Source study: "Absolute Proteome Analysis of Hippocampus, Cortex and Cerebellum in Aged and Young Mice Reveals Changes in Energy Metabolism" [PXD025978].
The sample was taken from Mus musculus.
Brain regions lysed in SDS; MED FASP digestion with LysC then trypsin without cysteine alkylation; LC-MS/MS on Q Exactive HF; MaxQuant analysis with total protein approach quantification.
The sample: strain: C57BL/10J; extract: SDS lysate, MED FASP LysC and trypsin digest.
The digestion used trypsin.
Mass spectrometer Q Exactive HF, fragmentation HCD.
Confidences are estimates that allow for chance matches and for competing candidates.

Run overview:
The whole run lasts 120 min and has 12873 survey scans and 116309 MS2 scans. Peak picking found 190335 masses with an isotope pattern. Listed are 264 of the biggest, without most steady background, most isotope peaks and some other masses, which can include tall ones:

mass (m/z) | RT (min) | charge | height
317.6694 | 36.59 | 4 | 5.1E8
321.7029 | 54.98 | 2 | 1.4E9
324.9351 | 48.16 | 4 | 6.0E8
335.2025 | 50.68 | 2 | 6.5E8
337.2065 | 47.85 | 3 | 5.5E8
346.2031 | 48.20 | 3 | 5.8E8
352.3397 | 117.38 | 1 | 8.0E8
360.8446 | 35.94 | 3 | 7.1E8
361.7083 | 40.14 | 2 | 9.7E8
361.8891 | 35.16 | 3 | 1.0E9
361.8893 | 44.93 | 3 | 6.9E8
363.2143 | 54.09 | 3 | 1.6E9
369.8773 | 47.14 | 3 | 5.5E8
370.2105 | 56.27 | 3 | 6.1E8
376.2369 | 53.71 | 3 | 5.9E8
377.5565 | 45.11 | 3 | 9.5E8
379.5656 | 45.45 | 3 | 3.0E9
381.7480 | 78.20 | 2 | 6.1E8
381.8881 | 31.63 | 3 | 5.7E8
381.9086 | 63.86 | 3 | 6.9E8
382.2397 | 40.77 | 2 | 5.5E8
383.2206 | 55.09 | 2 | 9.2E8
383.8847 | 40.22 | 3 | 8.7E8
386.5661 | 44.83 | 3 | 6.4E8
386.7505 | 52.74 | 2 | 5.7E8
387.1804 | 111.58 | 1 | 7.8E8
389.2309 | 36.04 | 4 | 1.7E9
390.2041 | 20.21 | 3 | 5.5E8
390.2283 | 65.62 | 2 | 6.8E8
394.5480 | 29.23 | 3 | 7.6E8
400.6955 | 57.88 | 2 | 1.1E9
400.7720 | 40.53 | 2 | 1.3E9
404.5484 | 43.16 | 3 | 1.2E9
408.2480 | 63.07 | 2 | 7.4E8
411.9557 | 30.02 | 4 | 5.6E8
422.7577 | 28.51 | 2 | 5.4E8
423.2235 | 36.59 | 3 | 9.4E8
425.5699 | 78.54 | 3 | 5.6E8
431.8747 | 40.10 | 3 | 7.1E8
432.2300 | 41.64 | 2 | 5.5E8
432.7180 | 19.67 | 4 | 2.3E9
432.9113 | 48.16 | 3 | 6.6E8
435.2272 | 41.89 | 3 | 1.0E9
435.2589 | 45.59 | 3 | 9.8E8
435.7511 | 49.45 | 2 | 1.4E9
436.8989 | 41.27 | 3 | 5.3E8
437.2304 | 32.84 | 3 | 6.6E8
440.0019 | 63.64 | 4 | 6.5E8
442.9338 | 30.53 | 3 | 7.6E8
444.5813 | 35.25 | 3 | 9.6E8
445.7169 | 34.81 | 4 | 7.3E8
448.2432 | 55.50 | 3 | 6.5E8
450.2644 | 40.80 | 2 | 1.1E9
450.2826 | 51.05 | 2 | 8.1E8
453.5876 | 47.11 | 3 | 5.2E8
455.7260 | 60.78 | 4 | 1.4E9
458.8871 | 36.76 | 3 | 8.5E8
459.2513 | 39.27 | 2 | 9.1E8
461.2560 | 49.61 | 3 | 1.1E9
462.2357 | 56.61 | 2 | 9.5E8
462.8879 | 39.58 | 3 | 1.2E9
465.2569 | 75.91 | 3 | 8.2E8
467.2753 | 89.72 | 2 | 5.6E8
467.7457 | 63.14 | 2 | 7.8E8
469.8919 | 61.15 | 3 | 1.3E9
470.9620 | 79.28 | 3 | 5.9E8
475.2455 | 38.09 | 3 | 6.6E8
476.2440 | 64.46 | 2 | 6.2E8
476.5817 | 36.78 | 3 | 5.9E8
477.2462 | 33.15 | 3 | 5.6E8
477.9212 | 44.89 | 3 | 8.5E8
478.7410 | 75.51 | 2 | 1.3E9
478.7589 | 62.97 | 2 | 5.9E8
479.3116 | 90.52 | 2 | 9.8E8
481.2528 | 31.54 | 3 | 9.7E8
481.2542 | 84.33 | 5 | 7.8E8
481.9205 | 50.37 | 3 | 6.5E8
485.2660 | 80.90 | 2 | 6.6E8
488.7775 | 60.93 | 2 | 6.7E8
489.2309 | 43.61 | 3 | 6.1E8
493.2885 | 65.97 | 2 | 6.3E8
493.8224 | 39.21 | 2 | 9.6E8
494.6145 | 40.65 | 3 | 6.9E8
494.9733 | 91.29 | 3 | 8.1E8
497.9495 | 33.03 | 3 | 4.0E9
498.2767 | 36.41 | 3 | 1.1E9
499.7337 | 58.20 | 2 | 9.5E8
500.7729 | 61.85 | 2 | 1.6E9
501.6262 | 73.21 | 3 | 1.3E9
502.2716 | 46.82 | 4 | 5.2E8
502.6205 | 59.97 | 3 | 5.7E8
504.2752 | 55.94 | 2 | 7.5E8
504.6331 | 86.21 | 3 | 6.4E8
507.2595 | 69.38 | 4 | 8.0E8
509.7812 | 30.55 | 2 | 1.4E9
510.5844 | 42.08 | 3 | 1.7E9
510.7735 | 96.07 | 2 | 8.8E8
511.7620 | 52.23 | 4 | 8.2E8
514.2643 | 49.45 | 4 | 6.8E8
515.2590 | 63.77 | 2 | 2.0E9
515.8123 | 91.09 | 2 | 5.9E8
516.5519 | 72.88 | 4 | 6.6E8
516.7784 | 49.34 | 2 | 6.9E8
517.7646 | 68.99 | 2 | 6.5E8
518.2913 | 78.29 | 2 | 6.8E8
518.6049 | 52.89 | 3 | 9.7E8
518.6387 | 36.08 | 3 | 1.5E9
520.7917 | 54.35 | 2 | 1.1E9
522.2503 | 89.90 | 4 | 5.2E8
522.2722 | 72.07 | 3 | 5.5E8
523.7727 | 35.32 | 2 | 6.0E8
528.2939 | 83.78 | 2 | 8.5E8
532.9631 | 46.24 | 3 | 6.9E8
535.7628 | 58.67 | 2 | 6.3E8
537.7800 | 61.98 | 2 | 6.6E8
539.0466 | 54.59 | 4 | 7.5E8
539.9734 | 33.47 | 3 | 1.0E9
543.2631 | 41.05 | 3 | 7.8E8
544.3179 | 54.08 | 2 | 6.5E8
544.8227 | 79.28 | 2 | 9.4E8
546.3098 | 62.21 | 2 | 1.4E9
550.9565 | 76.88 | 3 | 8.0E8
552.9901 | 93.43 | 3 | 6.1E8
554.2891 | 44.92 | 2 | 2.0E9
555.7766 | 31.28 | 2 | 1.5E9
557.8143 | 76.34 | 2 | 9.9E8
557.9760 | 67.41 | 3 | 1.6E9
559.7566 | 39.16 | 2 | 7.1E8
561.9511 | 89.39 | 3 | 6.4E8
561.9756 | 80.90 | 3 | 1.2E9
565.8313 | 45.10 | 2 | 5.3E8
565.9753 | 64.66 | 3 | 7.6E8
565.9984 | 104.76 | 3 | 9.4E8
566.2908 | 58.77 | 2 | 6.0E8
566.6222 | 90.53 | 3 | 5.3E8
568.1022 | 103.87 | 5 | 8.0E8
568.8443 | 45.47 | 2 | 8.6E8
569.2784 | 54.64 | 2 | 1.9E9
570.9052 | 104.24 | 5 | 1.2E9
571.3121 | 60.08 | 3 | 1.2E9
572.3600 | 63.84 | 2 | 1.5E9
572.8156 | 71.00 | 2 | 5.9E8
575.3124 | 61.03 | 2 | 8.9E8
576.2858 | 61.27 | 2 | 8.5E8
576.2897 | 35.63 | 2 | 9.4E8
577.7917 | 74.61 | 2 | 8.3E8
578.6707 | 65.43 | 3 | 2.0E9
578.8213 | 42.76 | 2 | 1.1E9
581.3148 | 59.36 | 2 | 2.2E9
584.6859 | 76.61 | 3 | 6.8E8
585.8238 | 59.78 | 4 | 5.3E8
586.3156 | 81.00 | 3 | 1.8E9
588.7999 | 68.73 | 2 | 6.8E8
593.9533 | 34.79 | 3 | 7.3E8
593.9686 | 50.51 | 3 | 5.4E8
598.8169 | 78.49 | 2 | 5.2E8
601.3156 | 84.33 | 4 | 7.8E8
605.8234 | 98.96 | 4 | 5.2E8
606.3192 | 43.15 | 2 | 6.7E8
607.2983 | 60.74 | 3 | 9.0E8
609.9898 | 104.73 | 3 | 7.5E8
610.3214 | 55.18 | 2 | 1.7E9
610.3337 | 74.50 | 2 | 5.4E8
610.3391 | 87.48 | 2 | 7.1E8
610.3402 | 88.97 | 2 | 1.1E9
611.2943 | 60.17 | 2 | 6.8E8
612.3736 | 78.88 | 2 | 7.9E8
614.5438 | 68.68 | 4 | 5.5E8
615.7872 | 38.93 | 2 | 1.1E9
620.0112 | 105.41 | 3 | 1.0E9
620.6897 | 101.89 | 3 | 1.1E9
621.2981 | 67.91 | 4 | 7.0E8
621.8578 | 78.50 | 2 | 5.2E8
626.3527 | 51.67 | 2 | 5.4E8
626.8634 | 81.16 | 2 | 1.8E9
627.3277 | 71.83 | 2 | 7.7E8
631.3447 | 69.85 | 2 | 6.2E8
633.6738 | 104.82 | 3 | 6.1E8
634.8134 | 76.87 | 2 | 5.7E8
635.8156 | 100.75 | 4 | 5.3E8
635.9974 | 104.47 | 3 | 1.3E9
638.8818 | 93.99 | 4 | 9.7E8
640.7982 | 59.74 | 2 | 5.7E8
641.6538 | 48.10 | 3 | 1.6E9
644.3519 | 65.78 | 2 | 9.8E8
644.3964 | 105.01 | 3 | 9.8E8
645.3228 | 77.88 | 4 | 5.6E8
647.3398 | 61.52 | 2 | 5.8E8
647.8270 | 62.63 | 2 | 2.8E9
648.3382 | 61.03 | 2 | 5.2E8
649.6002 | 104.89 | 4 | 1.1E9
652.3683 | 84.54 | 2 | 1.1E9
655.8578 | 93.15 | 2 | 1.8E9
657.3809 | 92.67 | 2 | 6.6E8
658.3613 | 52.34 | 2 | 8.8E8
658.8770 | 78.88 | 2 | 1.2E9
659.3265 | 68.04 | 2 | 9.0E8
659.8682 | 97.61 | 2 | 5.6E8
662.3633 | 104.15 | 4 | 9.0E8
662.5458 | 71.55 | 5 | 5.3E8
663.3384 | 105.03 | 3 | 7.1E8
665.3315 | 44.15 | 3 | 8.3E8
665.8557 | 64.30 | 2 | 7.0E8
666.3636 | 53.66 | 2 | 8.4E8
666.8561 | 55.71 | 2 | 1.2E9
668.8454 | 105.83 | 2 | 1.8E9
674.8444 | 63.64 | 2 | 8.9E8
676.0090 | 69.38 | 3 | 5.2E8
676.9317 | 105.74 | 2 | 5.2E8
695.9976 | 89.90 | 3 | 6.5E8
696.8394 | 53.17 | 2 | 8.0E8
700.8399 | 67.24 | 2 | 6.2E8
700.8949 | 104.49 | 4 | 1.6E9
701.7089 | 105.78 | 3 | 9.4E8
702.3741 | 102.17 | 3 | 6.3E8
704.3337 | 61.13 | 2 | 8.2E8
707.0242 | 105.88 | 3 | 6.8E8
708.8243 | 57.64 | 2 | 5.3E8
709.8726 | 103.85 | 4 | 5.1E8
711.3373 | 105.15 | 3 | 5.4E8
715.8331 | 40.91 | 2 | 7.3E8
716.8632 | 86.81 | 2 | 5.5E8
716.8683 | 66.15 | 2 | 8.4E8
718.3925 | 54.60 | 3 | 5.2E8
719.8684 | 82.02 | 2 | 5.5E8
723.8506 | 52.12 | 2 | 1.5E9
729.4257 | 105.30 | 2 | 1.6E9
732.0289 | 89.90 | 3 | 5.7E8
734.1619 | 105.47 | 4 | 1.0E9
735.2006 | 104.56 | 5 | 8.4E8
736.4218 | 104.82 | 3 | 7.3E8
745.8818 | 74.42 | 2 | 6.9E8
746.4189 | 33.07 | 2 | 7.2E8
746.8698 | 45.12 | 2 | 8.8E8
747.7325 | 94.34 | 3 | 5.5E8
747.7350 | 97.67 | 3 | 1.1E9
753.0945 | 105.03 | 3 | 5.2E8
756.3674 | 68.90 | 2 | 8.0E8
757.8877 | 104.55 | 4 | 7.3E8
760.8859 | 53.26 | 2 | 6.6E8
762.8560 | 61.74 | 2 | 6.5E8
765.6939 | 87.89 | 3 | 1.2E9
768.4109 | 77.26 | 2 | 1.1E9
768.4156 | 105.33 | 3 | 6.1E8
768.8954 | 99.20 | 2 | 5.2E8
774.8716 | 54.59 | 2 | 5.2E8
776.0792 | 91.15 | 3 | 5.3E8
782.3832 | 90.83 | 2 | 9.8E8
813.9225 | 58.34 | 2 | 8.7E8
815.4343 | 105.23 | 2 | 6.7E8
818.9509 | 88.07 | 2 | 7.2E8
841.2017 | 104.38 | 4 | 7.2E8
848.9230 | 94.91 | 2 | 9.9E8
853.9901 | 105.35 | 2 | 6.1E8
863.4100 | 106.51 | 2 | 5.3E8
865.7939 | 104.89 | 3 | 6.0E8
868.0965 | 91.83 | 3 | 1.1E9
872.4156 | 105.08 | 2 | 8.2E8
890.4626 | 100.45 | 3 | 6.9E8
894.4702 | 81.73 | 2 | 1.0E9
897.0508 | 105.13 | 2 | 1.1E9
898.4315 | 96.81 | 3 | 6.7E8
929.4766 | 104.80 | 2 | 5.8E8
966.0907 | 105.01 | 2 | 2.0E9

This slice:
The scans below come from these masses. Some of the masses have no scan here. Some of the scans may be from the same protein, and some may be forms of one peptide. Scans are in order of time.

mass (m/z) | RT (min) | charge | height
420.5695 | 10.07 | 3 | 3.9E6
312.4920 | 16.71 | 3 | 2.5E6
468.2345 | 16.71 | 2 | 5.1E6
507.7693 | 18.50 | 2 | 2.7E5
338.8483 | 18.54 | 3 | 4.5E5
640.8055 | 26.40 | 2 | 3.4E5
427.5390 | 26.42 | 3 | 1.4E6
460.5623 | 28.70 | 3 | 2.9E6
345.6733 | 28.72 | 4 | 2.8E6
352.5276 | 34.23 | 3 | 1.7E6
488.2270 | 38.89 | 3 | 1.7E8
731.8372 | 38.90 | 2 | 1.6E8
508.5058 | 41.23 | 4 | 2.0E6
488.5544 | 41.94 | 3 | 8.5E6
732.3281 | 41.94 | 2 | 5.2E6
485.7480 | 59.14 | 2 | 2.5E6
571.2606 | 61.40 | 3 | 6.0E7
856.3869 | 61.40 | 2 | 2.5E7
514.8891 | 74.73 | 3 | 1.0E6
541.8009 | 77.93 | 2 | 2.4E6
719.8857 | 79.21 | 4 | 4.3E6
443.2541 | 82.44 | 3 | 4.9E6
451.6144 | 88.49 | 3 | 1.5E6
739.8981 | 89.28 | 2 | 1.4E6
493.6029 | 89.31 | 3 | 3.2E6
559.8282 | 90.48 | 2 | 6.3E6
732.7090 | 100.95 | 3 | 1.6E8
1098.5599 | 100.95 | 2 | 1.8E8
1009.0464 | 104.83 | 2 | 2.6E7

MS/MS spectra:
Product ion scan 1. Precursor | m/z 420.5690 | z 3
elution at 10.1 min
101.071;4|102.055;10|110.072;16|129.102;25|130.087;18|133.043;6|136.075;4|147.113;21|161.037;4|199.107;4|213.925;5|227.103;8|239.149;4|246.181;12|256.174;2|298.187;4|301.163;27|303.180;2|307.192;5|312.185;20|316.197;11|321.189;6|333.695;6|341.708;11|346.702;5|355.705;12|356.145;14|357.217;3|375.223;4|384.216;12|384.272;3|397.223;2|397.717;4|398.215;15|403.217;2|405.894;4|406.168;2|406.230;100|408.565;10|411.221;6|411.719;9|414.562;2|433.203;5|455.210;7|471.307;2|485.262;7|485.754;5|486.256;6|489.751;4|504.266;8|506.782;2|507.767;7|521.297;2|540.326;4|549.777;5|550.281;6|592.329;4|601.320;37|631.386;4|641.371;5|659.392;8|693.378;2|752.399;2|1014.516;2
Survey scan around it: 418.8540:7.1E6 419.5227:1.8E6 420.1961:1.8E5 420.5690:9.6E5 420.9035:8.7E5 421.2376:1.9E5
Fragment assignments:
- imm. E, 102.06
- y(1)-H2O, 129.10
- y(1)-NH3, 130.09
- y(1), 147.11
- b(2)-NH3, 239.15
- y(2), 246.18
- b(2), 256.17
- y(5) 2+, 301.16
- b(6)-H2O 2+, 321.19
- internal-PEE, 356.15
- y(3)-H2O, 357.22
- y(3), 375.22
- b(3), 384.27
- parent-H2O 3+, 414.56
- internal-PEEV, 455.21
- b(4), 471.31
- y(4)-H2O, 486.26
- y(4), 504.27
- b(9) 2+, 507.77
- b(5)-H2O, 540.33
- y(5), 601.32
- a(6), 631.39
- b(6)-H2O, 641.37
- b(6), 659.39
- b(9), 1014.52
Putative peptide: VRKSSTPEEVK
Confidence: confident, 99%
Next best: none in contention
From: Cofilin-1 (Cfl1, P18760)

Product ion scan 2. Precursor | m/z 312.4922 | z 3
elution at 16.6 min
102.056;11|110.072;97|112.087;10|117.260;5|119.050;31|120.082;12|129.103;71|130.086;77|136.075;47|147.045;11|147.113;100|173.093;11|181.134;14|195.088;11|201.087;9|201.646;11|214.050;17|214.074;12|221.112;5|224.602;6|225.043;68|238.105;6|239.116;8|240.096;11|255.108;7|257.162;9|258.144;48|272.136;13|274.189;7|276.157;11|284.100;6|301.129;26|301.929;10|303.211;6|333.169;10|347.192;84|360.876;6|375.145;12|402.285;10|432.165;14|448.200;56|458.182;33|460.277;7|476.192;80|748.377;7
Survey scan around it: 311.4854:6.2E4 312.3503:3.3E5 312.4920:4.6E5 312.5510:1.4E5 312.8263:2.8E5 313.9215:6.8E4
Fragment assignments:
- imm. E, 102.06
- imm. R-NH3, 112.09
- y(1)-H2O, 129.10
- y(1)-NH3, 130.09
- y(1), 147.11
- internal-AE-CO, 173.09
- internal-AE, 201.09
- b(2)-NH3, 255.11
- y(2)-H2O, 258.14
- b(2), 272.14
- y(2), 276.16
- y(3), 347.19
- b(3), 375.15
- a(4), 448.20
- b(4)-H2O, 458.18
- y(4), 460.28
- b(4), 476.19
Putative peptide: DRCTLAEK
Confidence: confident, 99%
Next best: none in contention
From: Cofilin-1 (Cfl1, P18760)

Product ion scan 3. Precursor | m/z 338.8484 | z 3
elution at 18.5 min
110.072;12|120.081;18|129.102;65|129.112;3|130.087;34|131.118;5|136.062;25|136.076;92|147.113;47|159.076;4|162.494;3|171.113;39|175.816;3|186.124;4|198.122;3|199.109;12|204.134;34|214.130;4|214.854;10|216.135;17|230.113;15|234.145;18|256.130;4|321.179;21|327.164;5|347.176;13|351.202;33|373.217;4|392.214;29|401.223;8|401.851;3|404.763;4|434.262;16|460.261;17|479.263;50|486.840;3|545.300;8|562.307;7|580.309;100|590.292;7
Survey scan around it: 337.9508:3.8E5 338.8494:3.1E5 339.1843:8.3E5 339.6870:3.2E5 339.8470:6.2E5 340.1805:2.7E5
Fragment assignments:
- y(1)-H2O, 129.10
- y(1)-NH3, 130.09
- imm. Y, 136.08
- y(1), 147.11
- b(2)-H2O, 198.12
- b(2)-NH3, 199.11
- b(2), 216.14
- y(2), 234.15
- y(3), 321.18
- b(3), 347.18
- y(4), 392.21
- b(4), 460.26
Putative peptide: SKMIYASSK
Confidence: confident, 99%
Next best: none in contention
From: Cofilin-1 (Cfl1, P18760) (or a close relative)

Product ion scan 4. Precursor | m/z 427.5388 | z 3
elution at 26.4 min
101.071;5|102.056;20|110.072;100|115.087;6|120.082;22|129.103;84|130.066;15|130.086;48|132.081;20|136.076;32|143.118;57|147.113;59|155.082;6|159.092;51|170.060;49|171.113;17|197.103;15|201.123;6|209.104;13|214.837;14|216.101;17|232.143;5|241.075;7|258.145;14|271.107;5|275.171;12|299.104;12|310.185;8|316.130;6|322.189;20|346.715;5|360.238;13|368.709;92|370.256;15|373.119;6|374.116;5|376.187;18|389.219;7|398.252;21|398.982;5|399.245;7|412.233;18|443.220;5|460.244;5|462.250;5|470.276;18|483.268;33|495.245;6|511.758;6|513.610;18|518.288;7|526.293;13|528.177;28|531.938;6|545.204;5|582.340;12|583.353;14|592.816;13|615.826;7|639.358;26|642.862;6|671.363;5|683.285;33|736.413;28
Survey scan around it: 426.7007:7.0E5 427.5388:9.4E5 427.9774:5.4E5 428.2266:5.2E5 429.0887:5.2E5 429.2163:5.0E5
Fragment assignments:
- imm. Q, 101.07
- imm. E, 102.06
- imm. H, 110.07
- y(1)-H2O, 129.10
- y(1)-NH3, 130.09
- internal-VA-CO, 143.12
- y(1), 147.11
- internal-PG, 155.08
- imm. W, 159.09
- internal-VA, 171.11
- internal-AH, 209.10
- y(2)-NH3, 258.15
- y(2), 275.17
- b(2), 316.13
- y(7) 2+, 368.71
- y(3), 412.23
- internal-PGVAH, 462.25
- y(4), 483.27
- b(5), 545.20
- y(5), 582.34
- y(6), 639.36
- y(7), 736.41
Putative peptide: WEGGDPGVAHQK
Confidence: confident, 99%
Next best: none in contention
From: Heat shock 70 kDa protein 12B (Hspa12b, Q9CZJ2)

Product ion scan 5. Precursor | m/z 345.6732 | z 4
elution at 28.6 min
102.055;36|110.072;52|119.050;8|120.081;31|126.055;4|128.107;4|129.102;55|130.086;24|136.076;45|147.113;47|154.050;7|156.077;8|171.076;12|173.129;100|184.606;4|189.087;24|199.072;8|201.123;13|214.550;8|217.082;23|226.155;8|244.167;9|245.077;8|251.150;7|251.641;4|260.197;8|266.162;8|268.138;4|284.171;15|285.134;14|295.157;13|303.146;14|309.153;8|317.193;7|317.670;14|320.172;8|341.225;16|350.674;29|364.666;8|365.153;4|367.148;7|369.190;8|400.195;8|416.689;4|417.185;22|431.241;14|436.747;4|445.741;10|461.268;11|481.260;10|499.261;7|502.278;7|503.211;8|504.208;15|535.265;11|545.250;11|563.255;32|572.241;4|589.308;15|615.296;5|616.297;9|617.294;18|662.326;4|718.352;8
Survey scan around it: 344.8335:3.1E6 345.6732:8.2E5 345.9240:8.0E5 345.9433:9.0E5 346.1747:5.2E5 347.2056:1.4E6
Fragment assignments:
- imm. E, 102.06
- imm. H, 110.07
- imm. F, 120.08
- y(1)-H2O, 129.10
- y(1)-NH3, 130.09
- imm. Y, 136.08
- y(1), 147.11
- internal-ES-CO, 189.09
- internal-ES-H2O, 199.07
- internal-ES, 217.08
- y(4) 2+, 251.64
- y(2)-H2O, 266.16
- y(2), 284.17
- internal-FH, 285.13
- y(5) 2+, 295.16
- b(2)-NH3, 303.15
- b(2), 320.17
- y(6)-H2O 2+, 350.67
- internal-REGG, 400.20
- y(3), 431.24
- y(4), 502.28
- a(5), 535.27
- b(5)-H2O, 545.25
- b(5), 563.26
- y(5), 589.31
- b(11) 2+, 617.29
- b(6), 662.33
- y(6), 718.35
Putative peptide: YREGGVESAFHK
Confidence: confident, 99%
Next best: none in contention
From: Macrophage-capping protein (Capg, P24452)

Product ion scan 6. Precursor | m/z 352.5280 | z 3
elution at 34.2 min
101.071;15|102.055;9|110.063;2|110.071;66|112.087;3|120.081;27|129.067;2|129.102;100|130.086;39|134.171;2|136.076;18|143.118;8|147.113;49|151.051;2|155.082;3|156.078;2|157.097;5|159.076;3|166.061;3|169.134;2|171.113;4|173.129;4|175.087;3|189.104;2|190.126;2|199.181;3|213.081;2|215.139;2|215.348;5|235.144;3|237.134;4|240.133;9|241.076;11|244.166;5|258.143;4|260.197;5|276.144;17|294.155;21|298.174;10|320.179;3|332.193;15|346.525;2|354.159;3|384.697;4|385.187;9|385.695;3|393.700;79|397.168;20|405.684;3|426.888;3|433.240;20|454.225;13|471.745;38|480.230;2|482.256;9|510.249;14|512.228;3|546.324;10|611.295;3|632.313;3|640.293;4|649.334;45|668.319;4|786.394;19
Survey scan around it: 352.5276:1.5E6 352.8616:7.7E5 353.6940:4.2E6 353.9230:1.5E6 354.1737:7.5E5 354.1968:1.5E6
Fragment assignments:
- imm. Q, 101.07
- imm. H, 110.07
- y(1)-H2O, 129.10
- y(1)-NH3, 130.09
- a(2), 143.12
- y(1), 147.11
- internal-GV, 157.10
- internal-TG, 159.08
- b(2), 171.11
- internal-HC-CO, 213.08
- internal-IT, 215.14
- internal-VH, 237.13
- internal-HC, 241.08
- y(2)-NH3, 258.14
- internal-GVH, 294.16
- y(3), 332.19
- parent-H2O 3+, 346.53
- internal-HCI, 354.16
- y(7)-H2O 2+, 384.70
- y(7)-NH3 2+, 385.19
- y(7) 2+, 393.70
- internal-GVHC, 397.17
- y(4), 433.24
- y(9) 2+, 471.75
- a(5), 482.26
- b(5), 510.25
- y(5), 546.32
- y(6)-NH3, 632.31
- y(6), 649.33
- y(7), 786.39
Putative peptide: LGVHCITGQK
Confidence: confident, 99%
Next best: none in contention
From: Serine/threonine-protein kinase BRSK1 (Brsk1, Q5RJI5)

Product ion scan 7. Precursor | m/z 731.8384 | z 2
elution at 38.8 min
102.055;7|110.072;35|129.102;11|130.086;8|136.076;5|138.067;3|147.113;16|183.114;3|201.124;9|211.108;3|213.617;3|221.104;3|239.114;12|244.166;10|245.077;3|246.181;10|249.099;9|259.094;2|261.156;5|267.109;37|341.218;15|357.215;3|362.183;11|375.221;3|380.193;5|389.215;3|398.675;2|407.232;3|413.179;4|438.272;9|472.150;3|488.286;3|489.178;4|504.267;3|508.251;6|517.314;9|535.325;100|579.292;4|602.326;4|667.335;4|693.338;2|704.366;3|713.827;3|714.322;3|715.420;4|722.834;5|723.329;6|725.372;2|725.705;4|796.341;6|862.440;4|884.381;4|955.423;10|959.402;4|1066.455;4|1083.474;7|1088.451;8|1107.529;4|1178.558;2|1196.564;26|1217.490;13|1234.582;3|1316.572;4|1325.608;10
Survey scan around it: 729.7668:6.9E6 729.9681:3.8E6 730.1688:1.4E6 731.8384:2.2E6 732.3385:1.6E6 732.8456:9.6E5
Fragment assignments:
- imm. E, 102.06
- imm. H, 110.07
- y(1)-H2O, 129.10
- y(1)-NH3, 130.09
- imm. Y, 136.08
- y(1), 147.11
- a(2), 239.11
- y(2), 246.18
- b(2)-H2O, 249.10
- internal-EE, 259.09
- b(2), 267.11
- y(3)-H2O, 357.22
- b(3)-H2O, 362.18
- y(3), 375.22
- b(3), 380.19
- b(7) 2+, 398.68
- y(4), 504.27
- b(4), 508.25
- b(5), 579.29
- y(5), 667.34
- b(6), 693.34
- parent-H2O 2+, 722.83
- parent-NH3 2+, 723.33
- b(7), 796.34
- y(7), 884.38
- y(8), 955.42
- b(8), 959.40
- y(9)-NH3, 1066.46
- y(9), 1083.47
- b(9), 1088.45
- y(10)-H2O, 1178.56
- y(10), 1196.56
- b(10), 1217.49
- b(11), 1316.57
- y(11), 1325.61
Putative peptide: HELQANCYEEVK
Confidence: confident, 99%
Next best: none in contention
From: Cofilin-1 (Cfl1, P18760)
Probably co-isolated: EVDEQM[+15.9949]LNVQNK, charge 2, m/z 731.85; its peaks: y(2) 261.16, y(3) 389.22, y(4) 488.29, y(5) 602.33, y(10) 1234.58

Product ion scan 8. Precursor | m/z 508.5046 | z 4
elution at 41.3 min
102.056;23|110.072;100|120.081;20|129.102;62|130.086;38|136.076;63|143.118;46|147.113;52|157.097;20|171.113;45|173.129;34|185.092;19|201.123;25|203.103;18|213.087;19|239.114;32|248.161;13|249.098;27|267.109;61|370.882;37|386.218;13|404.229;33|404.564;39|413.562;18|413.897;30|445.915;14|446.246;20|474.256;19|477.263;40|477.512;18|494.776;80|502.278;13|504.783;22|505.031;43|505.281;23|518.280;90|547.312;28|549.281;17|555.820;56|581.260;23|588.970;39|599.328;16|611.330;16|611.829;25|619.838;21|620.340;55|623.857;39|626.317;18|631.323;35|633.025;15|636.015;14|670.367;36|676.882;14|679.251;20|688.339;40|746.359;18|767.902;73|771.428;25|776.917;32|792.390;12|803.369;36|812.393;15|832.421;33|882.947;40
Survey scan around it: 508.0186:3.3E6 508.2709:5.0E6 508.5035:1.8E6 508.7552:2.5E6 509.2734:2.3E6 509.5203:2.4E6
Fragment assignments:
- imm. E, 102.06
- imm. H, 110.07
- a(2), 239.11
- b(2)-H2O, 249.10
- b(2), 267.11
- y(10) 3+, 370.88
- y(11) 3+, 413.90
- y(14) 3+, 518.28
- y(10) 2+, 555.82
- y(16) 3+, 588.97
- y(11)-H2O 2+, 611.33
- y(11)-NH3 2+, 611.83
- y(11) 2+, 620.34
- y(12) 2+, 676.88
- b(6), 679.25
- y(14)-H2O 2+, 767.90
- y(14) 2+, 776.92
- y(16) 2+, 882.95
Putative peptide: HEPDPCLEPAPGRRVAMR
Confidence: probable, 90%
Next best: none in contention
From: Serine/threonine-protein kinase BRSK1 (Brsk1, Q5RJI5)

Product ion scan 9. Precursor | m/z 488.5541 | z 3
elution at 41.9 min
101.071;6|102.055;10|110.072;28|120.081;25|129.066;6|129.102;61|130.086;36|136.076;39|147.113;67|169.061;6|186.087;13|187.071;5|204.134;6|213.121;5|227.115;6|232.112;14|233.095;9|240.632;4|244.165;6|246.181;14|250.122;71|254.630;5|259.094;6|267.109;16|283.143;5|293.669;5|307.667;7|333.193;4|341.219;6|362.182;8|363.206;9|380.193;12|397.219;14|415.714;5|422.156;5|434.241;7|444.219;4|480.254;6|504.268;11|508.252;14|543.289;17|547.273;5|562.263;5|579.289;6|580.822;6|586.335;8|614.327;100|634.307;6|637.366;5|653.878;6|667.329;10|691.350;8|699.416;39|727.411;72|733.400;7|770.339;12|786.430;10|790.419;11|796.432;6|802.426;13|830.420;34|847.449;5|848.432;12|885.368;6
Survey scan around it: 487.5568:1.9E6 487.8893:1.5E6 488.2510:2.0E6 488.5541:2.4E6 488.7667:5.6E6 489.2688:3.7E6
Relative to scan 7, the neutral mass is about 0.98 Da heavier. Shared peaks include that scan's b(2), b(3), b(4), b(5), y(1), y(2), y(4) and y(5). Moved by the same mass: that scan's y(7) to 885.37.
Fragment assignments:
- imm. Q, 101.07
- imm. E, 102.06
- imm. H, 110.07
- y(1)-H2O, 129.10
- y(1)-NH3, 130.09
- imm. Y, 136.08
- y(1), 147.11
- y(2), 246.18
- b(4) 2+, 254.63
- b(2), 267.11
- b(3)-H2O, 362.18
- b(3), 380.19
- internal-YEE, 422.16
- a(4), 480.25
- y(4), 504.27
- b(4), 508.25
- b(5)-NH3, 562.26
- b(5), 579.29
- y(5), 667.33
- y(6), 770.34
- y(7), 885.37
Putative peptide: HELQAN[+0.9840]CYEEVK
Confidence: confident, 99%
Next best: none in contention
From: Cofilin-1 (Cfl1, P18760)

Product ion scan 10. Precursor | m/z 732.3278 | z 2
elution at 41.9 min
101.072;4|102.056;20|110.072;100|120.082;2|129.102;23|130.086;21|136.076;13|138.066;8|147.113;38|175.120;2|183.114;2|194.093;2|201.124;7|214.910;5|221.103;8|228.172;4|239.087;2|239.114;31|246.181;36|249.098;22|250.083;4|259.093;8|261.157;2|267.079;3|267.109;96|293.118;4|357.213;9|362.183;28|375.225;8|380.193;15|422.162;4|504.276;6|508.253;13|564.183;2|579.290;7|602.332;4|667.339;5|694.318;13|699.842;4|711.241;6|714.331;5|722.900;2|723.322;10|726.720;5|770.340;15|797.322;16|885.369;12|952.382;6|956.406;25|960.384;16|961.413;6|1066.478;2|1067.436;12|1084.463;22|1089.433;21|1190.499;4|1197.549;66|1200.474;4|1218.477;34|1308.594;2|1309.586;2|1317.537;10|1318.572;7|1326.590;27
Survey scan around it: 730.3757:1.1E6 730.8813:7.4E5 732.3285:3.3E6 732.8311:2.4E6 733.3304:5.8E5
Same neutral mass as scan 9, at another charge and at about the same time. Shared peaks include that scan's b(2), b(3), b(4), b(5), y(1), y(2), y(6) and y(7).
Fragment assignments:
- imm. Q, 101.07
- imm. E, 102.06
- imm. H, 110.07
- y(1)-H2O, 129.10
- y(1)-NH3, 130.09
- imm. Y, 136.08
- y(1), 147.11
- y(2)-H2O, 228.17
- internal-CY-CO, 239.09
- a(2), 239.11
- y(2), 246.18
- b(2)-H2O, 249.10
- internal-EE, 259.09
- internal-CY, 267.08
- b(2), 267.11
- y(3)-H2O, 357.21
- b(3)-H2O, 362.18
- y(3), 375.23
- b(3), 380.19
- b(4), 508.25
- b(5), 579.29
- b(6), 694.32
- parent-H2O 2+, 723.32
- y(6), 770.34
- b(7), 797.32
- y(7), 885.37
- y(8), 956.41
- b(8), 960.38
- y(9)-NH3, 1067.44
- y(9), 1084.46
- b(9), 1089.43
- y(10), 1197.55
- b(10)-H2O, 1200.47
- b(10), 1218.48
- b(11), 1317.54
- y(11), 1326.59
Putative peptide: HELQAN[+0.9840]CYEEVK
Confidence: confident, 99%
Next best: none in contention
From: Cofilin-1 (Cfl1, P18760)

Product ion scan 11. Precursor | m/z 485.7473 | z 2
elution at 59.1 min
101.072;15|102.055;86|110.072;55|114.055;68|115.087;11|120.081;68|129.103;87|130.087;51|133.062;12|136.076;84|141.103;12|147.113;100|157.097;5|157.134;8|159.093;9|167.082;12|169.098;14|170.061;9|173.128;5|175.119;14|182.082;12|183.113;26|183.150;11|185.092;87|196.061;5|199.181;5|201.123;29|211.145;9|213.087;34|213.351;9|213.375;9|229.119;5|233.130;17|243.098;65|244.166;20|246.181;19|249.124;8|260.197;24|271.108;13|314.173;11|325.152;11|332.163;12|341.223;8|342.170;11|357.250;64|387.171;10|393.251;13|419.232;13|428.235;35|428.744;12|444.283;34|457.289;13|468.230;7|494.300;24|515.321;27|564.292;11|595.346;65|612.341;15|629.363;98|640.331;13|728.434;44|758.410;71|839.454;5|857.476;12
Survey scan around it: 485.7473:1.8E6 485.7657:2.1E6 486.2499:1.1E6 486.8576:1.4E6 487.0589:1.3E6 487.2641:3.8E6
Fragment assignments:
- imm. F, 120.08
- y(1)-H2O, 129.10
- y(1)-NH3, 130.09
- imm. Y, 136.08
- y(1), 147.11
- a(2), 185.09
- b(2), 213.09
- y(2), 246.18
- y(3), 393.25
- y(7)-H2O 2+, 419.23
- y(7) 2+, 428.24
- y(4), 494.30
- y(5), 595.35
- y(6), 758.41
Putative peptide: DPYTTFVK
Confidence: confident, 99%
Next best: none in contention
From: Cofilin-1 (Cfl1, P18760)

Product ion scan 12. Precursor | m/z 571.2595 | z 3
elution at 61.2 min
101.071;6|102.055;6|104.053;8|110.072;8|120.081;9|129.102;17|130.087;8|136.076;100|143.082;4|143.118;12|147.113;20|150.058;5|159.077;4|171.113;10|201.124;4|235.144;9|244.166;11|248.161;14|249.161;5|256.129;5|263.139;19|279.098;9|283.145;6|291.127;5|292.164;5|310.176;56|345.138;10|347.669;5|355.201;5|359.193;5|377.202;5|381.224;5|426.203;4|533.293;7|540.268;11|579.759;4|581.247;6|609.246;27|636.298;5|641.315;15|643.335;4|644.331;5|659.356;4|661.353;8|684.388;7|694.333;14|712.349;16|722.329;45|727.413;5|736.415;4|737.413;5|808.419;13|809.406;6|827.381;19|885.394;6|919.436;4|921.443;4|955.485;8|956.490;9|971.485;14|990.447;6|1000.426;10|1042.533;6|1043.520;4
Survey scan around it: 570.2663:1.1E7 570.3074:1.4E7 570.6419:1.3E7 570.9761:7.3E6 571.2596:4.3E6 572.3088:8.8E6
Fragment assignments:
- imm. E, 102.06
- y(1)-H2O, 129.10
- y(1)-NH3, 130.09
- imm. Y, 136.08
- y(1), 147.11
- y(2), 248.16
- internal-YD, 279.10
- y(3)-H2O, 359.19
- y(3), 377.20
- y(4), 540.27
- a(5), 581.25
- b(5), 609.25
- y(5), 641.32
- a(6), 694.33
- y(6), 712.35
- b(6), 722.33
- y(7), 827.38
- b(7), 885.39
- y(8), 990.45
- b(8), 1000.43
Putative peptide: DCRYALYDATYETK
Confidence: confident, 99%
Next best: none in contention
From: Cofilin-1 (Cfl1, P18760) (or a close relative)

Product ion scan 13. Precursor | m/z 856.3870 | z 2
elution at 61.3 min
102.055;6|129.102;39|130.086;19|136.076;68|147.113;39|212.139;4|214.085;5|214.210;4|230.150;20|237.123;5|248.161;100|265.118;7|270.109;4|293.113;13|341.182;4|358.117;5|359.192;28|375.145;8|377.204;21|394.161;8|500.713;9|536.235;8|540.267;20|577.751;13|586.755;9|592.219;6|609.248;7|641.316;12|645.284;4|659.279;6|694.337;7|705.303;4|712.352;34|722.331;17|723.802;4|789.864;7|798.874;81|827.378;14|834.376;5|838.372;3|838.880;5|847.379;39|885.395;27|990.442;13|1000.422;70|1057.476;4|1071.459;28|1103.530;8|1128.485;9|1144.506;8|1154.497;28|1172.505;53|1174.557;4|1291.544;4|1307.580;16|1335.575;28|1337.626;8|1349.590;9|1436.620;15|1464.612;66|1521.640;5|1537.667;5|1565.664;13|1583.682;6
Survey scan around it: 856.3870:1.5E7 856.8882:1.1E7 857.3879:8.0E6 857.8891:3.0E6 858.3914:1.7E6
The same neutral mass as scan 12, in a different charge state and at about the same time. Shared peaks include that scan's y(1), y(2), y(3), y(4), y(5), y(6), y(7) and y(8).
Fragment assignments:
- imm. E, 102.06
- y(1)-H2O, 129.10
- y(1)-NH3, 130.09
- imm. Y, 136.08
- y(1), 147.11
- y(2)-H2O, 230.15
- internal-TY-CO, 237.12
- y(2), 248.16
- internal-TY, 265.12
- internal-YE, 293.11
- b(3)-NH3, 358.12
- y(3)-H2O, 359.19
- b(3), 375.15
- y(3), 377.20
- internal-TYE, 394.16
- b(8) 2+, 500.71
- b(9) 2+, 536.24
- y(4), 540.27
- b(10)-H2O 2+, 577.75
- b(10) 2+, 586.76
- b(5)-NH3, 592.22
- b(5), 609.25
- y(5), 641.32
- b(11)-H2O 2+, 659.28
- y(6)-H2O, 694.34
- b(6)-NH3, 705.30
- y(6), 712.35
- b(6), 722.33
- b(12)-H2O 2+, 723.80
- y(13)-H2O 2+, 789.86
- y(13) 2+, 798.87
- y(7), 827.38
- parent-H2O 2+, 847.38
- b(7), 885.40
- y(8), 990.44
- b(8), 1000.42
- b(9), 1071.46
- y(9), 1103.53
- a(10), 1144.51
- b(10)-H2O, 1154.50
- b(10), 1172.51
- y(10), 1174.56
- a(11), 1307.58
- b(11), 1335.58
- y(11), 1337.63
- a(12), 1436.62
- b(12), 1464.61
- a(13), 1537.67
- b(13), 1565.66
Putative peptide: DCRYALYDATYETK
Confidence: confident, 99%
Next best: none in contention
From: Cofilin-1 (Cfl1, P18760) (or a close relative)

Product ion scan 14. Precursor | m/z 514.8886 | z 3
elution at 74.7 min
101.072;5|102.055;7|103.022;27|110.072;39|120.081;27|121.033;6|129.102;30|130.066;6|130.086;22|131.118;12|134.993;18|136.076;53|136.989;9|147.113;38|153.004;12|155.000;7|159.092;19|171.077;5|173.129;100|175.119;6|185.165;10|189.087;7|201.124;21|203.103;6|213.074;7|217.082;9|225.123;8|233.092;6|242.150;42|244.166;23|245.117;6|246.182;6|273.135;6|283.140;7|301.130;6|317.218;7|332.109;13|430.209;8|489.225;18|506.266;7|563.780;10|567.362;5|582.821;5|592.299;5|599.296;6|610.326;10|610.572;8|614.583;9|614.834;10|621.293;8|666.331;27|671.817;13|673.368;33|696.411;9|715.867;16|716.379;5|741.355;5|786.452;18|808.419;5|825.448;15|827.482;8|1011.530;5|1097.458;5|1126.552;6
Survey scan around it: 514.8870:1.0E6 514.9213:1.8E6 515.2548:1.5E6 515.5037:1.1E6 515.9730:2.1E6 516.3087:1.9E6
Fragment assignments:
- imm. H, 110.07
- imm. F, 120.08
- y(1)-H2O, 129.10
- y(1)-NH3, 130.09
- imm. Y, 136.08
- y(1), 147.11
- imm. W, 159.09
- y(2), 244.17
- y(6), 741.36
Putative peptide: YDSTGMFHWCAPK
Confidence: possible, 50%
Next best: something else, possible, 50%
From: Calcium-activated potassium channel subunit alpha-1 (Kcnma1, Q08460), if the peptide is right

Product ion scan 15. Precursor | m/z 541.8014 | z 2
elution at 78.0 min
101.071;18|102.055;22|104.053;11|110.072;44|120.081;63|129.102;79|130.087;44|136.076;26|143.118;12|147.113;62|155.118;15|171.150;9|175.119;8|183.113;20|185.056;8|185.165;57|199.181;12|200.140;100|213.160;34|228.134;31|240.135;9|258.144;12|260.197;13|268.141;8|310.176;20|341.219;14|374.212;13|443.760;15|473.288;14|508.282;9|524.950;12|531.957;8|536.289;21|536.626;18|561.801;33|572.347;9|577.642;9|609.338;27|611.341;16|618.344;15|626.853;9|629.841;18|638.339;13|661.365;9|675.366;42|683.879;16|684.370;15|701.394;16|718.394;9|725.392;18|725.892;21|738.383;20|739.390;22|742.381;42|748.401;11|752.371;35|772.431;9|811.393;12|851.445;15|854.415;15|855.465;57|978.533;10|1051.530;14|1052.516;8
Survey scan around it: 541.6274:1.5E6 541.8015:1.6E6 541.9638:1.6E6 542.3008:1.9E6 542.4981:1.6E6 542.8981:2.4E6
Fragment assignments:
- imm. M, 104.05
- y(1)-H2O, 129.10
- y(1)-NH3, 130.09
- imm. Y, 136.08
- y(1), 147.11
- a(2), 200.14
- b(2), 228.13
- y(2), 310.18
- b(3), 341.22
- y(5), 611.34
- y(6), 742.38
- y(7), 855.47
Putative peptide: NLLMSTLYK
Confidence: confident, 99%
Next best: none in contention
From: Inner nuclear membrane protein Man1 (Lemd3, Q9WU40)

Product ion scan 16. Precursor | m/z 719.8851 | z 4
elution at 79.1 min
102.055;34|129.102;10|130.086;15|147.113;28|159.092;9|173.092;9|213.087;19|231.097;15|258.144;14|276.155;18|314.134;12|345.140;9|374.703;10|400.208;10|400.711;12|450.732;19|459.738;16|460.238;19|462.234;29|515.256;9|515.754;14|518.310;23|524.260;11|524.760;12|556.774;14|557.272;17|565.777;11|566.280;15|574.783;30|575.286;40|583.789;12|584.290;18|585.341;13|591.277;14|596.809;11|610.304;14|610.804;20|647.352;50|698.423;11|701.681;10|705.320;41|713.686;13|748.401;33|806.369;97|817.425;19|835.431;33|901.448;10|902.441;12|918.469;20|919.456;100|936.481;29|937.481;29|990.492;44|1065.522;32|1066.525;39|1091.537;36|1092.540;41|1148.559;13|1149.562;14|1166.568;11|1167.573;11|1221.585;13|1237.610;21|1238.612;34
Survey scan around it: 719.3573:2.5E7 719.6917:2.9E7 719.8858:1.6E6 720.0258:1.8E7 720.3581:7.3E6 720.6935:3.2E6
Fragment assignments:
- imm. E, 102.06
- y(1)-H2O, 129.10
- y(1)-NH3, 130.09
- y(1), 147.11
- y(2)-H2O, 258.14
- y(2), 276.16
- b(5), 585.34
- b(6), 698.42
- y(18) 2+, 990.49
Putative peptide: RVVETIQAQLLSTHDQPSVQALADEK
Confidence: possible, 60%
Next best: something else, possible, 40%
From: Serine/threonine-protein kinase BRSK1 (Brsk1, Q5RJI5), if the peptide is right
Probably co-isolated: RTFLETSTETALTNEWEK, charge 3, m/z 719.36; its peaks: y(3) 462.23, b(4) 518.31, y(4) 591.28, b(5) 647.35, y(5) 705.32, b(6) 748.40, y(6) 806.37, b(7) 835.43, y(7) 919.46, b(8) 936.48, b(9) 1065.52, y(9) 1091.54, b(10) 1166.57, b(11) 1237.61

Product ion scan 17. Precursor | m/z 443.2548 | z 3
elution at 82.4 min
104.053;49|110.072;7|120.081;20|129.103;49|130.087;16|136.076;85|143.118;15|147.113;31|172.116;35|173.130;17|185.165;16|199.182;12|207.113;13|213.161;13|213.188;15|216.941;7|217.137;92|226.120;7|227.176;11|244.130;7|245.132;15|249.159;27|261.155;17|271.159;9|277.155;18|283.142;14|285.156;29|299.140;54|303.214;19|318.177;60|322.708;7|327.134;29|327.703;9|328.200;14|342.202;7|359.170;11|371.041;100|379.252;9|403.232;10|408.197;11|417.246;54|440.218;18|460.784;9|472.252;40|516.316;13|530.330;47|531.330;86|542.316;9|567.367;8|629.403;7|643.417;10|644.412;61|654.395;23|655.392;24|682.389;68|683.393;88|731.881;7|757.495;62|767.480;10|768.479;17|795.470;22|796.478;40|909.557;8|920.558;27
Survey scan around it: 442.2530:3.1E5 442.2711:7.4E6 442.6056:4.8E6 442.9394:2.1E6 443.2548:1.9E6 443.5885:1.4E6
Fragment assignments:
- imm. M, 104.05
- y(1)-H2O, 129.10
- y(1)-NH3, 130.09
- imm. Y, 136.08
- y(1), 147.11
- a(2), 217.14
- b(2), 245.13
- y(2), 303.21
- y(5) 2+, 322.71
- internal-LLD, 342.20
- y(6) 2+, 379.25
- b(3), 408.20
- internal-IYY, 440.22
- y(7) 2+, 460.78
- y(4), 531.33
- y(8) 2+, 542.32
- y(5), 644.41
- y(6), 757.50
- y(7), 920.56
Putative peptide: MIYYLLLDRK
Confidence: confident, 99%
Next best: none in contention
From: Serine/threonine-protein kinase BRSK1 (Brsk1, Q5RJI5)

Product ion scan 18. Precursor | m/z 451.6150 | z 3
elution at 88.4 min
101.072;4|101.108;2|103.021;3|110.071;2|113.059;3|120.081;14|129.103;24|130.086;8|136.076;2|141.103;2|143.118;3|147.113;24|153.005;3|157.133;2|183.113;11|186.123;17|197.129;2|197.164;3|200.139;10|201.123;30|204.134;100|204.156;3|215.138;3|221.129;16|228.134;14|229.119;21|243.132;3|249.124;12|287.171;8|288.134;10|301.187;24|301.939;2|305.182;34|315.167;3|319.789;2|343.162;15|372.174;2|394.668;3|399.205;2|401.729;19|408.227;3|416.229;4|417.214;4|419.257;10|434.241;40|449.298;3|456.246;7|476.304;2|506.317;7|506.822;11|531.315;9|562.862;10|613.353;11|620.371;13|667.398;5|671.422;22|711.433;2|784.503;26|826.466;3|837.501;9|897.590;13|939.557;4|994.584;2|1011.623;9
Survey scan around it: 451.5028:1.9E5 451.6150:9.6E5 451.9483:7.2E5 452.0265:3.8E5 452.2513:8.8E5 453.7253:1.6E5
Fragment assignments: none
Putative peptide: no peptide assigned

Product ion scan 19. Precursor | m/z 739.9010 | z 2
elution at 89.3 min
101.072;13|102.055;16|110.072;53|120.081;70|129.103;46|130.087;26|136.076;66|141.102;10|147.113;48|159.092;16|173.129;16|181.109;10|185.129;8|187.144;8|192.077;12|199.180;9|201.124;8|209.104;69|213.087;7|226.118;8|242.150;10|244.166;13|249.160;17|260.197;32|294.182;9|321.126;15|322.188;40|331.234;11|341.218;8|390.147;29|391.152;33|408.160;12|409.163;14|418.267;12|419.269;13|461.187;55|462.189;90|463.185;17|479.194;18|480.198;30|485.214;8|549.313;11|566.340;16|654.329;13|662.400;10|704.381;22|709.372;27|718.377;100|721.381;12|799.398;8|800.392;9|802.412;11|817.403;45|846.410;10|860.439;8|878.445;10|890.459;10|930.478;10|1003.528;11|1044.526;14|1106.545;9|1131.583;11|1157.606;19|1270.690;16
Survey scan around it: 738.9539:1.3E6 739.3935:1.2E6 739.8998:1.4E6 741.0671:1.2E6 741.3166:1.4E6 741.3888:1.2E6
Fragment assignments:
- imm. H, 110.07
- y(1)-H2O, 129.10
- y(1)-NH3, 130.09
- y(1), 147.11
- imm. W, 159.09
- a(2), 181.11
- b(2), 209.10
- b(3), 322.19
- internal-LLN, 341.22
- internal-PSWN, 485.21
- b(5), 549.31
- b(6), 662.40
- y(11) 2+, 704.38
- y(6), 817.40
- y(7), 930.48
- y(8), 1044.53
- y(9), 1157.61
- y(10), 1270.69
Putative peptide: AHLLNIPSWNWK
Confidence: confident, 99%
Next best: none in contention
From: Calcium-activated potassium channel subunit alpha-1 (Kcnma1, Q08460)

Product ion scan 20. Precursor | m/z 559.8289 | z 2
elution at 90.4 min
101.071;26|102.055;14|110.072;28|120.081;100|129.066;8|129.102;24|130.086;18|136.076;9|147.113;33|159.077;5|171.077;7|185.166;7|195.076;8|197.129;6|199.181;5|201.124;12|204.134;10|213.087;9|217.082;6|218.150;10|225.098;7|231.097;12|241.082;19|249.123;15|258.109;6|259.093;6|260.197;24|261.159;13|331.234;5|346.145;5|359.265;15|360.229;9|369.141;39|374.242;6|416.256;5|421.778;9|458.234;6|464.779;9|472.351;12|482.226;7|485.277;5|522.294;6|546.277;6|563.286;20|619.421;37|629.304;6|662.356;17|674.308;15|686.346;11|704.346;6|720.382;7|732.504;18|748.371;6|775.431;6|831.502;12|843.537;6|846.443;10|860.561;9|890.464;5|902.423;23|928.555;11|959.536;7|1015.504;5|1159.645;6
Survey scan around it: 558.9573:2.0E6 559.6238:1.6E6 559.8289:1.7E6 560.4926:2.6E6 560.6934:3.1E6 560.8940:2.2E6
Fragment assignments:
- imm. Q, 101.07
- a(1), 102.06
- imm. F, 120.08
- y(1)-H2O, 129.10
- y(1)-NH3, 130.09
- y(1), 147.11
- a(2), 231.10
- b(2)-H2O, 241.08
- internal-EQ, 258.11
- b(2), 259.09
- y(2), 260.20
- internal-IF, 261.16
- y(3), 359.27
- internal-FLV, 360.23
- b(3)-H2O, 369.14
- internal-IFL, 374.24
- y(4), 472.35
- b(4)-H2O, 482.23
- y(5), 619.42
- y(6), 732.50
- y(7)-NH3, 843.54
- y(7), 860.56
Putative peptide: EEQIFLVLK
Confidence: confident, 99%
Next best: none in contention
From: Serine/threonine-protein kinase BRSK1 (Brsk1, Q5RJI5)

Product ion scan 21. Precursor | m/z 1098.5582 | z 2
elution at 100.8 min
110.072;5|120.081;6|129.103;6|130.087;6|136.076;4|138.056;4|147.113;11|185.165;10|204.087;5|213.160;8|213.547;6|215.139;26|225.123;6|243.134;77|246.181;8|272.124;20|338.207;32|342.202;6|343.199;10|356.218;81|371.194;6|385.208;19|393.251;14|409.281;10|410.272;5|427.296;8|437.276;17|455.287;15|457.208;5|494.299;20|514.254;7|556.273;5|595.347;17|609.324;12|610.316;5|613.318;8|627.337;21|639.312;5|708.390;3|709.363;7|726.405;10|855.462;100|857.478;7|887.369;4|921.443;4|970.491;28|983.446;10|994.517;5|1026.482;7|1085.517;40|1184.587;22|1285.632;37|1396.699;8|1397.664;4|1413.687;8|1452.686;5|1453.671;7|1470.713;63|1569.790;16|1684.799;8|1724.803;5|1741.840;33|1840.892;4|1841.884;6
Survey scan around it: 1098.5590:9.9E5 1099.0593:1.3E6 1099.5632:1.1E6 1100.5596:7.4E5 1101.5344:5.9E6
Relative to scan 11, the neutral mass is about 1225.62 Da heavier. The peaks in common include that scan's y(1), y(2), y(3), y(4) and y(5).
Fragment assignments:
- imm. F, 120.08
- y(1)-H2O, 129.10
- y(1)-NH3, 130.09
- imm. Y, 136.08
- y(1), 147.11
- internal-LV-CO, 185.17
- internal-LV, 213.16
- a(2), 215.14
- b(2)-H2O, 225.12
- b(2), 243.13
- y(2), 246.18
- internal-VGD, 272.12
- b(3)-H2O, 338.21
- b(3), 356.22
- internal-VGDV, 371.19
- internal-LVGD, 385.21
- y(3), 393.25
- a(4), 427.30
- b(4)-H2O, 437.28
- b(4), 455.29
- y(4), 494.30
- y(5), 595.35
- b(6)-H2O, 609.32
- b(6), 627.34
- b(7)-H2O, 708.39
- b(7), 726.41
- y(7), 855.46
- y(8), 970.49
- b(10)-H2O, 994.52
- y(9), 1085.52
- y(10), 1184.59
- y(11), 1285.63
- y(12), 1413.69
- y(13), 1470.71
- y(14), 1569.79
- y(15), 1684.80
- y(16)-NH3, 1724.80
- y(16), 1741.84
- y(17), 1840.89
- y(17) M+1, 1841.88
Putative peptide: EILVGDVGQTVDDPYTTFVK
Confidence: confident, 99%
Next best: none in contention
From: Cofilin-1 (Cfl1, P18760)

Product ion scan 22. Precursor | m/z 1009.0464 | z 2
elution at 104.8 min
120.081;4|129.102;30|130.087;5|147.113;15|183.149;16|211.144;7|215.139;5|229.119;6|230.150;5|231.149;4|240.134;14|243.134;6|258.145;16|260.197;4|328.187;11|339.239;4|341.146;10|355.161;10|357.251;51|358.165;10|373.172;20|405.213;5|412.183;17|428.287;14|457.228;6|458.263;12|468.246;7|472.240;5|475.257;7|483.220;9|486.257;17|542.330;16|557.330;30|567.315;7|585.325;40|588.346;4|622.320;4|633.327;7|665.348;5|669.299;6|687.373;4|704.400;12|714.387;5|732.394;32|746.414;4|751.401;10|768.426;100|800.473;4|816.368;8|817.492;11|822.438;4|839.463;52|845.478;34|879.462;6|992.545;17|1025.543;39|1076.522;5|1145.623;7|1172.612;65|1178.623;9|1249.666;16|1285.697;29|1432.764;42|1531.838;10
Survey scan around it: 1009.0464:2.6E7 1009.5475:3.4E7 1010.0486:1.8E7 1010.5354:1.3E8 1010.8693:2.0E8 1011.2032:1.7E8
Fragment assignments:
- imm. F, 120.08
- y(1)-H2O, 129.10
- y(1)-NH3, 130.09
- y(1), 147.11
- internal-PL-CO, 183.15
- internal-PL, 211.14
- internal-DL, 229.12
- a(2), 230.15
- b(2)-H2O, 240.13
- b(2), 258.15
- y(2), 260.20
- internal-DLV, 328.19
- y(3)-H2O, 339.24
- internal-PEN, 341.15
- b(3)-H2O, 355.16
- y(3), 357.25
- b(3), 373.17
- internal-APEN, 412.18
- y(4), 428.29
- internal-EDLV, 457.23
- a(4), 458.26
- b(4)-H2O, 468.25
- internal-DLVF, 475.26
- b(4), 486.26
- y(5), 542.33
- a(5), 557.33
- b(5)-H2O, 567.32
- b(5), 585.33
- internal-PENAPL, 622.32
- b(11)-NH3 2+, 665.35
- a(6), 704.40
- b(6)-H2O, 714.39
- b(6), 732.39
- y(7)-NH3, 751.40
- y(7), 768.43
- y(8)-NH3, 822.44
- y(8), 839.46
- b(7), 845.48
- b(8), 992.55
- y(9), 1025.54
- y(10), 1172.61
- b(9), 1178.62
- b(10), 1249.67
- y(11), 1285.70
- y(12), 1432.76
- y(13), 1531.84
Putative peptide: KEDLVFIFWAPENAPLK
Confidence: confident, 99%
Next best: none in contention
From: Cofilin-1 (Cfl1, P18760)

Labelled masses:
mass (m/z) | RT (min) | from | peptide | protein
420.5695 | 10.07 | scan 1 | VRKSSTPEEVK | Cfl1
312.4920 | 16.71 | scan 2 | DRCTLAEK | Cfl1
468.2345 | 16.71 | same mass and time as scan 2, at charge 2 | DRCTLAEK | Cfl1
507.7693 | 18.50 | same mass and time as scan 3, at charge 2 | SKMIYASSK | Cfl1 (or a close relative)
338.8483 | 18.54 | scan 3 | SKMIYASSK | Cfl1 (or a close relative)
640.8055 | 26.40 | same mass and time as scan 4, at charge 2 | WEGGDPGVAHQK | Hspa12b
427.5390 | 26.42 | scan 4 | WEGGDPGVAHQK | Hspa12b
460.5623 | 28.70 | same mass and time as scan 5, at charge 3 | YREGGVESAFHK | Capg
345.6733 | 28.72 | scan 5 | YREGGVESAFHK | Capg
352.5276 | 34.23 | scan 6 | LGVHCITGQK | Brsk1
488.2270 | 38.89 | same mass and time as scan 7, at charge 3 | HELQANCYEEVK | Cfl1
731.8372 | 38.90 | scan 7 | HELQANCYEEVK | Cfl1
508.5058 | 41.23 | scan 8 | HEPDPCLEPAPGRRVAMR | Brsk1
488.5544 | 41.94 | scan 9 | HELQAN[+0.9840]CYEEVK | Cfl1
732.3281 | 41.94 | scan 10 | HELQAN[+0.9840]CYEEVK | Cfl1
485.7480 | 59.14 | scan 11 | DPYTTFVK | Cfl1
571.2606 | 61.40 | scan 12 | DCRYALYDATYETK | Cfl1 (or a close relative)
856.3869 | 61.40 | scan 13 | DCRYALYDATYETK | Cfl1 (or a close relative)
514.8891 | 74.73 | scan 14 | YDSTGMFHWCAPK (uncertain) | Kcnma1, if the peptide is right
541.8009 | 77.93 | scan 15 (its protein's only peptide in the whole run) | NLLMSTLYK | Lemd3 (rests on one peptide)
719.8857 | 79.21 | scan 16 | RVVETIQAQLLSTHDQPSVQALADEK (uncertain) | Brsk1, if the peptide is right
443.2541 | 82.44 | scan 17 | MIYYLLLDRK | Brsk1
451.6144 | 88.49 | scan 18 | unassigned | -
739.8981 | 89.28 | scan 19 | AHLLNIPSWNWK | Kcnma1
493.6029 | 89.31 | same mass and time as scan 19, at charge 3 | AHLLNIPSWNWK | Kcnma1
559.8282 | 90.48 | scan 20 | EEQIFLVLK | Brsk1
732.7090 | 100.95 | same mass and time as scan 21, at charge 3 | EILVGDVGQTVDDPYTTFVK | Cfl1
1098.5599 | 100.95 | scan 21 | EILVGDVGQTVDDPYTTFVK | Cfl1
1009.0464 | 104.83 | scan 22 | KEDLVFIFWAPENAPLK | Cfl1

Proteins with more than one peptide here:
- Scans 1, 2, 3, 7, 9, 10, 11, 12, 13, 21 and 22: 8 peptides of Cofilin-1 (Cfl1, P18760). These scans cover residues 20-30, 54-73, 79-92, 96-121 and 133-152 of its 166 residues. 2 of the peptides could also come from a close relative.
- Scans 6, 8, 17 and 20: 4 peptides of Serine/threonine-protein kinase BRSK1 (Brsk1, Q5RJI5). These scans cover residues 50-59, 290-307, 349-358 and 605-613 of its 778 residues. Scan 16 may belong here too.